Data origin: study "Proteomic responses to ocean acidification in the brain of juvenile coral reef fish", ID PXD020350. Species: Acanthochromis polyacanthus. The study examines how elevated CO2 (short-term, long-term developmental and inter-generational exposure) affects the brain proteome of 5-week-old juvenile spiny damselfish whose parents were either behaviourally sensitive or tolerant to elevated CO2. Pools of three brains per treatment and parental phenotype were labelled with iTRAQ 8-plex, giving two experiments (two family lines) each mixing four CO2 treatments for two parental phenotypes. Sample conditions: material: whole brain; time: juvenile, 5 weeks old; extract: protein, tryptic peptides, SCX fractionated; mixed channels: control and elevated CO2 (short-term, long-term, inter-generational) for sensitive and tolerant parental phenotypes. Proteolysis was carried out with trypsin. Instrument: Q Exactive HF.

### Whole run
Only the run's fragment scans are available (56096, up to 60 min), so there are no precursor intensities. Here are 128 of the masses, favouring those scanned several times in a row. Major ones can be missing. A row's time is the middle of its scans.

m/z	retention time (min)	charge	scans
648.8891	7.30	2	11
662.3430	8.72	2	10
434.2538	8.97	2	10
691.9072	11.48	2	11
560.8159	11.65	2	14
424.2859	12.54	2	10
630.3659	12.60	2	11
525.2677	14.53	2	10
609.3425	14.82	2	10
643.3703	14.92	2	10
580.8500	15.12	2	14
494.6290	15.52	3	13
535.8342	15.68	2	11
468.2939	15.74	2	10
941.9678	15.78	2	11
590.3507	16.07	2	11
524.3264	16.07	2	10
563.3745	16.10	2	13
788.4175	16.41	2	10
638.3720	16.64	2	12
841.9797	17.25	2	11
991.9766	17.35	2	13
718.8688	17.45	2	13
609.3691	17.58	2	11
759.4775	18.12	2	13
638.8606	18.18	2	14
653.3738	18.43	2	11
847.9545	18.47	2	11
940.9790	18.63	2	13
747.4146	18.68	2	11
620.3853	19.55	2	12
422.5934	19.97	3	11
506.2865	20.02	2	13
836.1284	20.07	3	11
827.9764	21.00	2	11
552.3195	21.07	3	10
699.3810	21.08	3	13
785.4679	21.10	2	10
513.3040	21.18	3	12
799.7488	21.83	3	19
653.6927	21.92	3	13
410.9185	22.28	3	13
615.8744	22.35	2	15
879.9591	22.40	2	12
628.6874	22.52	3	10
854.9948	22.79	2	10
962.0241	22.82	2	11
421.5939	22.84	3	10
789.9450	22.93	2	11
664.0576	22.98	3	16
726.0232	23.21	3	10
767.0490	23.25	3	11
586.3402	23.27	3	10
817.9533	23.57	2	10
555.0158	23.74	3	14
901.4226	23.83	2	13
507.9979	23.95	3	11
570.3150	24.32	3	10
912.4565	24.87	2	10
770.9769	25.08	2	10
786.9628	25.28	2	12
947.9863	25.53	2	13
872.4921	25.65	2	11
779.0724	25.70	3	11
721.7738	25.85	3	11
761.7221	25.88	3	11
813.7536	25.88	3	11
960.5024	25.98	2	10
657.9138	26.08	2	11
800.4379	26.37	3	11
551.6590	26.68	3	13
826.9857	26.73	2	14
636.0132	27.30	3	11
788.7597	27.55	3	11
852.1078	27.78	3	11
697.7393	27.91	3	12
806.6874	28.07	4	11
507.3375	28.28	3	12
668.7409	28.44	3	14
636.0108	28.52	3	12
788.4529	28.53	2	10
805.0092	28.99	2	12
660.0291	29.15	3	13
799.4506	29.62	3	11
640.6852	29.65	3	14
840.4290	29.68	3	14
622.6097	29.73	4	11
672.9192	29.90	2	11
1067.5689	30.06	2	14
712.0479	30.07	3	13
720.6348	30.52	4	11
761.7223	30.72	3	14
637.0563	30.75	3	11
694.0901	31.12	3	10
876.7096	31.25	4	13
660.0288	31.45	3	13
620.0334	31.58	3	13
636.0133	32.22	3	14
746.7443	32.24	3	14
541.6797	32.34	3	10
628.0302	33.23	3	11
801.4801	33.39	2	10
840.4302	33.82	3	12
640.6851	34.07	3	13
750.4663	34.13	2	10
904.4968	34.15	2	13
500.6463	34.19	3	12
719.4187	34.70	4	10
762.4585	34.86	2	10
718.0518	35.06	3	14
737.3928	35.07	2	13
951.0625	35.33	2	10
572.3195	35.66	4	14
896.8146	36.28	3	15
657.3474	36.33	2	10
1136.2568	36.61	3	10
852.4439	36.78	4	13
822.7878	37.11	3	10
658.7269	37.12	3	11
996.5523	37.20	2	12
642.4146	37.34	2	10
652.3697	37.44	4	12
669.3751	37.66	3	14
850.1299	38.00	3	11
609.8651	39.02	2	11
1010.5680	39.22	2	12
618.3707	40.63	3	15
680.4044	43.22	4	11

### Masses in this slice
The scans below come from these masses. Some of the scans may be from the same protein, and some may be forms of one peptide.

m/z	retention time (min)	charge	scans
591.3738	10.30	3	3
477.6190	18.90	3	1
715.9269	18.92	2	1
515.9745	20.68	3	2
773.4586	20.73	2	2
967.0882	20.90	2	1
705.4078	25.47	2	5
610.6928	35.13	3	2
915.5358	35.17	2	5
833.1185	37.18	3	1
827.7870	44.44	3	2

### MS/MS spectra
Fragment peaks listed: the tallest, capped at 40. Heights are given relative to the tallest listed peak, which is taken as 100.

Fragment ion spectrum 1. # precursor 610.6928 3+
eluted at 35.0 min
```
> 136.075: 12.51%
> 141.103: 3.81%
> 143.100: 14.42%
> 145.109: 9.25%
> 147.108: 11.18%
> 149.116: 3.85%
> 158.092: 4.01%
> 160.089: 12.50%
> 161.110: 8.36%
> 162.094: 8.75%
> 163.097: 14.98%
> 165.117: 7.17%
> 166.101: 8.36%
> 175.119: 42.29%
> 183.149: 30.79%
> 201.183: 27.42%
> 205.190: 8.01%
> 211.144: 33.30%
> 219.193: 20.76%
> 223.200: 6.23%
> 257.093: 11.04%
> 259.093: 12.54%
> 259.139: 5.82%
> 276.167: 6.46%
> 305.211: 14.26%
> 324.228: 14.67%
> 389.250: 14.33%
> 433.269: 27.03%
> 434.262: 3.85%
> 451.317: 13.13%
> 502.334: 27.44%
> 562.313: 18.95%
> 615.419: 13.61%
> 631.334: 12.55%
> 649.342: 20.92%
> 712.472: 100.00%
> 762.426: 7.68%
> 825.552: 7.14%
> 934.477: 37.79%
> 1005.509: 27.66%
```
Possible sequences:
1) (itraq8)-QESLGDALPLIITR (99%)
Identified fragments: 158.092: y1-NH3, 175.119: y1, 183.149: int LP-CO, 211.144: int LP, 259.139: y2-NH3, 276.167: y2, 305.211: intact tag, 324.228: int LPL, 389.250: y3, 433.269: b1, 502.334: y4, 562.313: b2, 615.419: y5, 631.334: b3-H2O, 649.342: b3, 712.472: y6, 762.426: b4, 825.552: y7, 934.477: b6, 1005.509: b7

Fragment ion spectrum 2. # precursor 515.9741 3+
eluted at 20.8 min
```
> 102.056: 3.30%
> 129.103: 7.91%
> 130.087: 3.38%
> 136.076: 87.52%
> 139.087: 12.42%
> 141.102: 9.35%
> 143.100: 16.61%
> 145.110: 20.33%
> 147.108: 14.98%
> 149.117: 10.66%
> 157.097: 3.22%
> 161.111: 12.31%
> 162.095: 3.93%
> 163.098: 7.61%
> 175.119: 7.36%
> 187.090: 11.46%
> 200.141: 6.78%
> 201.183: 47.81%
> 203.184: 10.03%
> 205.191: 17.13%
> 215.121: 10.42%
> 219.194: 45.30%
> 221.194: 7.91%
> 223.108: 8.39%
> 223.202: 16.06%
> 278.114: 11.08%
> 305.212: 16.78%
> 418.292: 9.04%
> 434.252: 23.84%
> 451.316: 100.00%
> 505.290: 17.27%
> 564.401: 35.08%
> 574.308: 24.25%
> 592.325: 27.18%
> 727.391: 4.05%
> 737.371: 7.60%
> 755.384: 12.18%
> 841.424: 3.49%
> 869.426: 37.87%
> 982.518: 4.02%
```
Possible sequences:
1) (itraq8)-EASYNLIK(itraq8) (99%)
Identified fragments: 102.056: E immonium, 136.076: Y immonium, 278.114: int YN, 305.212: intact tag, 434.252: b1, 451.316: y1, 505.290: b2, 564.401: y2, 574.308: b3-H2O, 592.325: b3, 727.391: a4, 737.371: b4-H2O, 755.384: b4, 869.426: b5, 982.518: b6

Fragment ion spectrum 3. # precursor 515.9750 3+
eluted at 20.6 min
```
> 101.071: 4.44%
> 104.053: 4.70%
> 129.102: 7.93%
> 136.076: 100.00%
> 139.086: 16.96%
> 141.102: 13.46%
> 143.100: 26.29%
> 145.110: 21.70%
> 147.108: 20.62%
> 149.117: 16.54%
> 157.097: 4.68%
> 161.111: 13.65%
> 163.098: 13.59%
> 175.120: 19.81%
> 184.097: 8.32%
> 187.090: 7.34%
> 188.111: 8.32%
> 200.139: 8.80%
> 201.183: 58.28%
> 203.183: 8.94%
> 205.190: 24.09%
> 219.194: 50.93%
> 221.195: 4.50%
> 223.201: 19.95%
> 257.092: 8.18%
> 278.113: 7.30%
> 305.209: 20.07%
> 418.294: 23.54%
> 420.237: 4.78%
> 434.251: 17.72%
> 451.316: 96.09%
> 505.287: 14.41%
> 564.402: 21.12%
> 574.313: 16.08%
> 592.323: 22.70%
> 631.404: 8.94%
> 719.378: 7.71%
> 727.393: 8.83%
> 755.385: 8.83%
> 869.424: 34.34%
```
The same precursor as scan 2 and at about the same time. Recurring here: that scan's b1, b2, b3, b4, b5, y1 and y2.
Possible sequences:
1) (itraq8)-EASYNLIK(itraq8) (99%)
Identified fragments: 136.076: Y immonium, 278.113: int YN, 305.209: intact tag, 434.251: b1, 451.316: y1, 505.287: b2, 564.402: y2, 574.313: b3-H2O, 592.323: b3, 727.393: a4, 755.385: b4, 869.424: b5

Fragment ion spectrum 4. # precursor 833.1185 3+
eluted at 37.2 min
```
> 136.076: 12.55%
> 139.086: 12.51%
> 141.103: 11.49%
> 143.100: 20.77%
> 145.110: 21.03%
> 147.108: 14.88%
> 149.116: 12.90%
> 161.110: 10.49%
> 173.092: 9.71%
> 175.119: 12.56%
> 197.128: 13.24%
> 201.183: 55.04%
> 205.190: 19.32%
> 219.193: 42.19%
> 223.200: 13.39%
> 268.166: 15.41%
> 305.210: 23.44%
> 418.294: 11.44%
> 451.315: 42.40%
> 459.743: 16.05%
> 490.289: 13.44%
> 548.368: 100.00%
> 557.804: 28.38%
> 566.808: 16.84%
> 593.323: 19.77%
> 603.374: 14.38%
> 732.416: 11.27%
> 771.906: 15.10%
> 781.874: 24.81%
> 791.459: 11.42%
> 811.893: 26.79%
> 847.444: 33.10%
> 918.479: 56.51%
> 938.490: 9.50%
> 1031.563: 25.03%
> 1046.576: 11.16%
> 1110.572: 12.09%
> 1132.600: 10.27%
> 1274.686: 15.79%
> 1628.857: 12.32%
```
Possible sequences:
1) (itraq8)-GGALEDAITAAITAM(ox)NEPK(itraq8) (99%)
Identified fragments: 173.092: int TA, 305.210: intact tag, 451.315: y1, 490.289: b3, 548.368: y2, 603.374: b4, 732.416: b5, 791.459: y4, 847.444: b6, 918.479: b7, 938.490: y5, 1031.563: b8, 1046.576: y7-CH4SO, 1110.572: y7, 1132.600: b9, 1274.686: b11

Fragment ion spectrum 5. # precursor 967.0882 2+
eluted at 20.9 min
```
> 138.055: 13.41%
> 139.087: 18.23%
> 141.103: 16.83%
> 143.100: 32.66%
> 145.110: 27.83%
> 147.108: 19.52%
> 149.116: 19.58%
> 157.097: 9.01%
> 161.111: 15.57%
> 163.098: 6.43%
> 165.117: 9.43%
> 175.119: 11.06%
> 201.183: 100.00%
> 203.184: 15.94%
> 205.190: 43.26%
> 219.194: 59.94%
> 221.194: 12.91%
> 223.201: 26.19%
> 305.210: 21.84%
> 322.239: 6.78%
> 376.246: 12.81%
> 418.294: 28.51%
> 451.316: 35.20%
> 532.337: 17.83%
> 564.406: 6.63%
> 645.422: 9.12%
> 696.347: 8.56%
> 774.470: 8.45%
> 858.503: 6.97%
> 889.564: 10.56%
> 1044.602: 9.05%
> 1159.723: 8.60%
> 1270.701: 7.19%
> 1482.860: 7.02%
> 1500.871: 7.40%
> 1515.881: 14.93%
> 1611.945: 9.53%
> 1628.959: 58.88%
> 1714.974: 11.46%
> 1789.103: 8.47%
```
Possible sequences:
1) (itraq8)-LNIENRPEVLK(itraq8) (99%)
Identified fragments: 305.210: intact tag, 418.294: b1, 451.316: y1, 532.337: b2, 564.406: y2, 645.422: b3, 774.470: b4, 889.564: y5, 1044.602: b6, 1159.723: y7, 1270.701: b8, 1482.860: b10, 1515.881: y10

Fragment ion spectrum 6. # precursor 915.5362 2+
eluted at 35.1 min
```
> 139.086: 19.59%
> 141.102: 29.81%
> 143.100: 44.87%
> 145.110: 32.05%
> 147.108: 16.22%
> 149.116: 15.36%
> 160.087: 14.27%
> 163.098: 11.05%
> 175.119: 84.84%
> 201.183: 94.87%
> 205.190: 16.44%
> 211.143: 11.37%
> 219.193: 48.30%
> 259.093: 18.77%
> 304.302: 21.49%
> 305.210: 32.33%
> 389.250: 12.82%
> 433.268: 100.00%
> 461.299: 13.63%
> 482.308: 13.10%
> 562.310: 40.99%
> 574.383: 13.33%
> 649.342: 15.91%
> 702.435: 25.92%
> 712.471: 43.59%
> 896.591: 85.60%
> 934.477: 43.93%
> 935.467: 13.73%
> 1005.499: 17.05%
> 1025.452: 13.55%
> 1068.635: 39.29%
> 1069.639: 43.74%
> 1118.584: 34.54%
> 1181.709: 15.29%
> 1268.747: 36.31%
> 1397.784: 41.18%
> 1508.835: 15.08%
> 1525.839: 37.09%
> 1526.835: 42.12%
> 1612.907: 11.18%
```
Same neutral mass as scan 1, at another charge and at about the same time. The peaks in common include that scan's b1, b2, b3, b6, b7, y1, y3 and y6.
Possible sequences:
1) (itraq8)-QESLGDALPLIITR (99%)
Identified fragments: 175.119: y1, 211.143: int LP, 305.210: intact tag, 389.250: y3, 433.268: b1, 562.310: b2, 649.342: b3, 712.471: y6, 896.591: y8, 934.477: b6, 1005.499: b7, 1068.635: y10, 1069.639: y10 M+1, 1118.584: b8, 1181.709: y11, 1268.747: y12, 1397.784: y13

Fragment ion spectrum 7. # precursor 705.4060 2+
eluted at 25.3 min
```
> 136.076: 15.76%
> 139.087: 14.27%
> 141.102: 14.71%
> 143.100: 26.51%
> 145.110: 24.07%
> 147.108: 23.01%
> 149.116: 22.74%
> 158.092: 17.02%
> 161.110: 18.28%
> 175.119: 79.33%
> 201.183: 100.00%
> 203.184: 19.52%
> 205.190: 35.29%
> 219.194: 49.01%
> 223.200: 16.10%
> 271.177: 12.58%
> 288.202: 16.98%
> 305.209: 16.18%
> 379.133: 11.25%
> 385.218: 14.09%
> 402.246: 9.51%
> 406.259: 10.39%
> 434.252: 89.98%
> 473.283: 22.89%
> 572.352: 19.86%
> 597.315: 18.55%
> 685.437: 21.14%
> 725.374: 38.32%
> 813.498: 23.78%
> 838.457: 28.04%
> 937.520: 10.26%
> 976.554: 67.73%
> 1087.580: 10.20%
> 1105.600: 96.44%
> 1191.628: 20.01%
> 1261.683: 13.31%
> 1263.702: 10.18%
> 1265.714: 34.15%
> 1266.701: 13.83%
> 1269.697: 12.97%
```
Possible sequences:
1) (itraq8)-EYQLVANLR (99%)
Identified fragments: 136.076: Y immonium, 158.092: y1-NH3, 175.119: y1, 271.177: y2-NH3, 288.202: y2, 305.209: intact tag, 385.218: y3-NH3, 402.246: y3, 406.259: a1, 434.252: b1, 473.283: y4, 572.352: y5, 597.315: b2, 685.437: y6, 725.374: b3, 813.498: y7, 838.457: b4, 937.520: b5, 976.554: y8, 1105.600: b7-NH3

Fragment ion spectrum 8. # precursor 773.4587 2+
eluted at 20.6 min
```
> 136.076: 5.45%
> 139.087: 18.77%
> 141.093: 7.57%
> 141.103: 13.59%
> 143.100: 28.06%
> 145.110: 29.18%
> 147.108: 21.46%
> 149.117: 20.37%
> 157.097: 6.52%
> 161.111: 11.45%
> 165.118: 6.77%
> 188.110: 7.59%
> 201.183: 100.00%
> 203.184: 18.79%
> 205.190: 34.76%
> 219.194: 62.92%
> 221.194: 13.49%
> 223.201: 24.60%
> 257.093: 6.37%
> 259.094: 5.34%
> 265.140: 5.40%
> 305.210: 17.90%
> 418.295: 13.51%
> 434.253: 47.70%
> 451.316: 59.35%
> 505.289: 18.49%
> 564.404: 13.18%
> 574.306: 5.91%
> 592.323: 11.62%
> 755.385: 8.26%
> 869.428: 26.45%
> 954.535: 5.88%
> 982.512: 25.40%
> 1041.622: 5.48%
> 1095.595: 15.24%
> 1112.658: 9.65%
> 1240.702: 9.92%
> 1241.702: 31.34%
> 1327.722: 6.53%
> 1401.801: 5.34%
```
Same neutral mass as scan 3, at another charge and at about the same time. Shared peaks include scan 3's b1, b2, b3, b4, b5, y1 and y2.
Possible sequences:
1) (itraq8)-EASYNLIK(itraq8) (99%)
Identified fragments: 136.076: Y immonium, 305.210: intact tag, 434.253: b1, 451.316: y1, 505.289: b2, 564.404: y2, 592.323: b3, 755.385: b4, 869.428: b5, 982.512: b6, 1041.622: y6, 1095.595: b7, 1112.658: y7

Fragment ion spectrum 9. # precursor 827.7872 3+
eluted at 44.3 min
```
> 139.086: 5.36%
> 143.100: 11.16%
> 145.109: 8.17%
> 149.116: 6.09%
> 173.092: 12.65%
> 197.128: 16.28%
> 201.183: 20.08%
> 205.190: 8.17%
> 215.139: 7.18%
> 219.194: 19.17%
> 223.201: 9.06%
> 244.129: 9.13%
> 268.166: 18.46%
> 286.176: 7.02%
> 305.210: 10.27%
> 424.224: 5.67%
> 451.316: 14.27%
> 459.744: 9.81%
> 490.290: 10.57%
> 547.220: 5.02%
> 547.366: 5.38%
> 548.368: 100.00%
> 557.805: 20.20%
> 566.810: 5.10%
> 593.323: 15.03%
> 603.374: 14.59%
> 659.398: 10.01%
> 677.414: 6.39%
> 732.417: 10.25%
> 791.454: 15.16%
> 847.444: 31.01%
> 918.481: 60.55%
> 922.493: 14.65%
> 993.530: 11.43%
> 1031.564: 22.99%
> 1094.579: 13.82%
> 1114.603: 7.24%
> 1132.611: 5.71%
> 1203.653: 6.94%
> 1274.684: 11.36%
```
Against scan 4, the neutral mass is about 15.99 Da lighter. Shared peaks include scan 4's b6, b7, b8, b9, b11, y1, y2 and y4. Shifted by that mass: scan 4's y5 to 922.493, y7 to 1094.579.
Possible sequences:
1) (itraq8)-GGALEDAITAAITAMNEPK(itraq8) (99%)
Identified fragments: 173.092: int TA, 197.128: int IT-H2O, 215.139: int IT, 244.129: int TAA, 268.166: int AIT-H2O, 286.176: int AIT, 305.210: intact tag, 451.316: y1, 490.290: b3, 548.368: y2, 603.374: b4, 659.398: y3-H2O, 677.414: y3, 732.417: b5, 791.454: y4, 847.444: b6, 918.481: b7, 922.493: y5, 993.530: y6, 1031.564: b8, 1094.579: y7, 1114.603: b9-H2O, 1132.611: b9, 1203.653: b10, 1274.684: b11

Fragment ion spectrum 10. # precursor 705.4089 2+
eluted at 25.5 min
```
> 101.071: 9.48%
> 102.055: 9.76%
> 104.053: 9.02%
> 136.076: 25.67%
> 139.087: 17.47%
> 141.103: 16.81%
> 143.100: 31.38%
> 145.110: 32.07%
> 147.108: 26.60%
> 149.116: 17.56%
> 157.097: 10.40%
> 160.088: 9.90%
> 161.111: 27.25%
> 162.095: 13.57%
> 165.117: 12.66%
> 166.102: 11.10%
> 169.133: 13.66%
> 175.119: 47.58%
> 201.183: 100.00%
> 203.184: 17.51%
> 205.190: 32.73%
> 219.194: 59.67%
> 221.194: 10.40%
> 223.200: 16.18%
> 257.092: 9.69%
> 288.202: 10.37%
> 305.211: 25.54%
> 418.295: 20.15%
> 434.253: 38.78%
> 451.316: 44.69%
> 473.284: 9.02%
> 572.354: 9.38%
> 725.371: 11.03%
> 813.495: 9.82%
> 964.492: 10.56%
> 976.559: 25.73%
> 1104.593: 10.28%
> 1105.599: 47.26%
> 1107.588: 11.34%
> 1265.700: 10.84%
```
The same precursor as scan 7 and at about the same time. Recurring here: scan 7's b1, b3, y1, y2, y4, y5, y7 and y8.
Possible sequences:
1) (itraq8)-EYQLVANLR (99%)
Identified fragments: 101.071: Q immonium, 102.055: E immonium, 136.076: Y immonium, 175.119: y1, 288.202: y2, 305.211: intact tag, 434.253: b1, 473.284: y4, 572.354: y5, 725.371: b3, 813.495: y7, 976.559: y8, 1104.593: b7-H2O

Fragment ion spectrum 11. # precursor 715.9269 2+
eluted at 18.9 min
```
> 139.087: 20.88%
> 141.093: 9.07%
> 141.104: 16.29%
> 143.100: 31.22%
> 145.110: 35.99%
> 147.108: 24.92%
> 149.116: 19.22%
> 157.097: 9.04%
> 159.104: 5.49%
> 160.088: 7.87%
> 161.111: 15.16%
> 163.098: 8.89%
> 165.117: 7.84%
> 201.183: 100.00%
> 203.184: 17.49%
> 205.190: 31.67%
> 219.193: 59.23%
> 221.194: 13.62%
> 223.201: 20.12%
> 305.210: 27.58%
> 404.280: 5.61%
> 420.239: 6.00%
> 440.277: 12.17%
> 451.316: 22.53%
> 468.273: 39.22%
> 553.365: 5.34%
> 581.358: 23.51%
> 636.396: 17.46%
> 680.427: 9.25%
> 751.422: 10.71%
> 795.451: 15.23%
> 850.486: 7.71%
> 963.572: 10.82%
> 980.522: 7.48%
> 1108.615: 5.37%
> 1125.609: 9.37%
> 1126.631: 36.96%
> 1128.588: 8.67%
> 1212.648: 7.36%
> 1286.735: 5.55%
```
Possible sequences:
1) (itraq8)-YLVDANK(itraq8) (99%)
Identified fragments: 305.210: intact tag, 440.277: a1, 451.316: y1, 468.273: b1, 553.365: a2, 581.358: b2, 636.396: y3, 680.427: b3, 751.422: y4, 795.451: b4, 850.486: y5, 963.572: y6, 980.522: b6

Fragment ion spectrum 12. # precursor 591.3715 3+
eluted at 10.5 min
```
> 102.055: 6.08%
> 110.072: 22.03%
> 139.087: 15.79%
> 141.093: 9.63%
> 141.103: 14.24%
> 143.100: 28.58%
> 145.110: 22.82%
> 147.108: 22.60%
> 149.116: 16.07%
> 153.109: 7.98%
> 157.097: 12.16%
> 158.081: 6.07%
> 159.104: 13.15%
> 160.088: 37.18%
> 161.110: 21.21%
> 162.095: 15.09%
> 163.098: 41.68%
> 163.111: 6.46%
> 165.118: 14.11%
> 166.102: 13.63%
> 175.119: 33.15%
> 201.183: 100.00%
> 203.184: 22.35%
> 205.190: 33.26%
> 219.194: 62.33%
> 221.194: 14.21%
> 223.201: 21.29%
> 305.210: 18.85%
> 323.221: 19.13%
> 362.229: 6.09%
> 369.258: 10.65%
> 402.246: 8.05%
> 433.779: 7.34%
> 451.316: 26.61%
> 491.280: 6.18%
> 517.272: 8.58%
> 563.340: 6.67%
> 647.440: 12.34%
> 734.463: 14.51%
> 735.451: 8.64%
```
Possible sequences:
1) (itraq8)-K(itraq8)ETASPVK(itraq8) (90%)
Identified fragments: 102.055: E immonium, 305.210: intact tag, 369.258: b1^2, 433.779: b2^2, 451.316: y1, 563.340: b5^2, 647.440: y3, 734.463: y4

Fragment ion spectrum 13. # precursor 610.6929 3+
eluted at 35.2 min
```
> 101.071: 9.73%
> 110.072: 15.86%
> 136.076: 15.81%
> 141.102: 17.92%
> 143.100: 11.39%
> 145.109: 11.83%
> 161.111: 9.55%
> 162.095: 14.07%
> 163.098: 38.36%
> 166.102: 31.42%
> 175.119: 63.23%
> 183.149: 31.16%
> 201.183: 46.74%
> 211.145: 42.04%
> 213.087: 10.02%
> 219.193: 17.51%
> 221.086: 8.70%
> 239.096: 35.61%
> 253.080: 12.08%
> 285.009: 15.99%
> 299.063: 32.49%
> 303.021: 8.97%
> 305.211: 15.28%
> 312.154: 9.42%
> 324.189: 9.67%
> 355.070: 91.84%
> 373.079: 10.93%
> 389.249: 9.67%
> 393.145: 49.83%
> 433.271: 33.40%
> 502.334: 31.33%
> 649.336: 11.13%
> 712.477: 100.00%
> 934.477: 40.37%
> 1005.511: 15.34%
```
The same precursor as scan 1 and at about the same time. The peaks in common include scan 1's b1, b3, b6, b7, y1, y3, y4 and y6.
Possible sequences:
1) (itraq8)-QESLGDALPLIITR (99%)
Identified fragments: 101.071: Q immonium, 175.119: y1, 305.211: intact tag, 389.249: y3, 433.271: b1, 502.334: y4, 649.336: b3, 712.477: y6, 934.477: b6, 1005.511: b7

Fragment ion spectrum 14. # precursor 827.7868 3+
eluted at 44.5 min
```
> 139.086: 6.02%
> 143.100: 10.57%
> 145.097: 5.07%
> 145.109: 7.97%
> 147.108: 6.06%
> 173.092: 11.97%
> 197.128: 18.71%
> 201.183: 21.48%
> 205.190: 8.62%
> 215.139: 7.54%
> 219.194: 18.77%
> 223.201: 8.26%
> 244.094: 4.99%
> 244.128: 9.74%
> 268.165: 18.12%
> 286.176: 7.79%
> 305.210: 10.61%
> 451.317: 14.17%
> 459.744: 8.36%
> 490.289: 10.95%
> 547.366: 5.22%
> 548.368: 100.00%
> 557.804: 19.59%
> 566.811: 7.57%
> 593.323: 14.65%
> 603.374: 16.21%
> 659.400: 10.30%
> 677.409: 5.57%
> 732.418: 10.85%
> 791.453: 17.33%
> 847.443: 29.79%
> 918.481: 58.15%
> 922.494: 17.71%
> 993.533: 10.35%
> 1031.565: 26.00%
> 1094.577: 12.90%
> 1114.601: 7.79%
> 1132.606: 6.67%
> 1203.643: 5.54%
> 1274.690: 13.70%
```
The same precursor as scan 9 and at about the same time. The peaks in common include scan 9's b11, y1, y2, y3, y4, y5, y6 and y7.
Possible sequences:
1) (itraq8)-GGALEDAITAAITAMNEPK(itraq8) (99%)
Identified fragments: 145.097: int TA-CO, 173.092: int TA, 197.128: int IT-H2O, 215.139: int IT, 244.128: int TAA, 268.165: int AIT-H2O, 286.176: int AIT, 305.210: intact tag, 451.317: y1, 490.289: b3, 548.368: y2, 603.374: b4, 659.400: y3-H2O, 677.409: y3, 732.418: b5, 791.453: y4, 847.443: b6, 918.481: b7, 922.494: y5, 993.533: y6, 1031.565: b8, 1094.577: y7, 1114.601: b9-H2O, 1132.606: b9, 1203.643: b10, 1274.690: b11

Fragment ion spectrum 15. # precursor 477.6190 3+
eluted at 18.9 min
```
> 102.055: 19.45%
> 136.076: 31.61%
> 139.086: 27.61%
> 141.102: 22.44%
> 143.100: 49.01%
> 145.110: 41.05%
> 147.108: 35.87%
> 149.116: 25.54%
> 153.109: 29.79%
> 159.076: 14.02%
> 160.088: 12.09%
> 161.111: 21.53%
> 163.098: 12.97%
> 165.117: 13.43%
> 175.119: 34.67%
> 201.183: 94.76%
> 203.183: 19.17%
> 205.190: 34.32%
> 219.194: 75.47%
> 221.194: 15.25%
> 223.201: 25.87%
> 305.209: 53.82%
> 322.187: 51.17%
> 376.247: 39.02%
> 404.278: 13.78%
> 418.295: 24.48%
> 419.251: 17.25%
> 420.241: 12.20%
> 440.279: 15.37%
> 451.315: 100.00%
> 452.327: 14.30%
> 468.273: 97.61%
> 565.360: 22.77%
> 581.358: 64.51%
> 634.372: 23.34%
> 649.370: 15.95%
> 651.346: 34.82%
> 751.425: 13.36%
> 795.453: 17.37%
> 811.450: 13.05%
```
Same neutral mass as scan 11, in a different charge state and at about the same time. Recurring here: that scan's b1, b2, b4, y1 and y4.
Possible sequences:
1) (itraq8)-YLVDANK(itraq8) (99%)
Identified fragments: 136.076: Y immonium, 305.209: intact tag, 440.279: a1, 451.315: y1, 468.273: b1, 565.360: y2, 581.358: b2, 751.425: y4, 795.453: b4

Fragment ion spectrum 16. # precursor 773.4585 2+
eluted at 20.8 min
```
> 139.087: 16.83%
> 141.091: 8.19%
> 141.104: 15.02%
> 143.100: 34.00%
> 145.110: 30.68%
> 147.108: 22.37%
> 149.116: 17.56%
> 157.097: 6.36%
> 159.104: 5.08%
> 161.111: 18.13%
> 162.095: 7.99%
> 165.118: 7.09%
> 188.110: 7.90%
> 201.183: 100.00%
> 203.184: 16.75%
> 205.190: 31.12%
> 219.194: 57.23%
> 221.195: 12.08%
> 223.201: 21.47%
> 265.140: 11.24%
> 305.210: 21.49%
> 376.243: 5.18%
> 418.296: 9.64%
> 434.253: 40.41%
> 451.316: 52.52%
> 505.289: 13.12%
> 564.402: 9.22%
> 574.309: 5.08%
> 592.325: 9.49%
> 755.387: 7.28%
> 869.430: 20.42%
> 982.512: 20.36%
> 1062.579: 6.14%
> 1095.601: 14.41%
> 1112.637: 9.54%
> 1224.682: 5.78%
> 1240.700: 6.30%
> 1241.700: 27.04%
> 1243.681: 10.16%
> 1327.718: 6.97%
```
Same precursor as scan 8 and at about the same time. Shared peaks include scan 8's b2, b3, b4, b5, b6, b7, y1 and y2.
Possible sequences:
1) (itraq8)-EASYNLIK(itraq8) (99%)
Identified fragments: 305.210: intact tag, 434.253: b1, 451.316: y1, 505.289: b2, 564.402: y2, 574.309: b3-H2O, 592.325: b3, 755.387: b4, 869.430: b5, 982.512: b6, 1095.601: b7

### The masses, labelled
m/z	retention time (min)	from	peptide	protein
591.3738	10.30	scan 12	(itraq8)-K(itraq8)ETASPVK(itraq8)	Heterochromatin protein 1-binding protein 3 (A0A3Q1EXL8)
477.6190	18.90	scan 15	(itraq8)-YLVDANK(itraq8)	Heterochromatin protein 1-binding protein 3 (A0A3Q1EXL8)
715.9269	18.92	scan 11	(itraq8)-YLVDANK(itraq8)	Heterochromatin protein 1-binding protein 3 (A0A3Q1EXL8)
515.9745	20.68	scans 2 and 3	(itraq8)-EASYNLIK(itraq8)	Heterochromatin protein 1-binding protein 3 (A0A3Q1EXL8)
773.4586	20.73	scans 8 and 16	(itraq8)-EASYNLIK(itraq8)	Heterochromatin protein 1-binding protein 3 (A0A3Q1EXL8)
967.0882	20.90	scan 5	(itraq8)-LNIENRPEVLK(itraq8)	Heterochromatin protein 1-binding protein 3 (A0A3Q1EXL8)
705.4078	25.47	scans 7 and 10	(itraq8)-EYQLVANLR	Heterochromatin protein 1-binding protein 3 (A0A3Q1EXL8)
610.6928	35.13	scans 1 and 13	(itraq8)-QESLGDALPLIITR	Heterochromatin protein 1-binding protein 3 (A0A3Q1EXL8)
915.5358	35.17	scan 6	(itraq8)-QESLGDALPLIITR	Heterochromatin protein 1-binding protein 3 (A0A3Q1EXL8)
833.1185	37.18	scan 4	(itraq8)-GGALEDAITAAITAM(ox)NEPK(itraq8)	Heterochromatin protein 1-binding protein 3 (A0A3Q1EXL8)
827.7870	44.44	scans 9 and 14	(itraq8)-GGALEDAITAAITAMNEPK(itraq8)	Heterochromatin protein 1-binding protein 3 (A0A3Q1EXL8)

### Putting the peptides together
- Scans 1, 2, 3, 4, 5, 6, 7, 8, 9, 10, 11, 12, 13, 14, 15 and 16: 7 peptides of Heterochromatin protein 1-binding protein 3 (A0A3Q1EXL8). These scans cover residues 230-243, 249-256, 266-276, 313-331, 341-347, 351-359 and 530-537 of its 642 residues.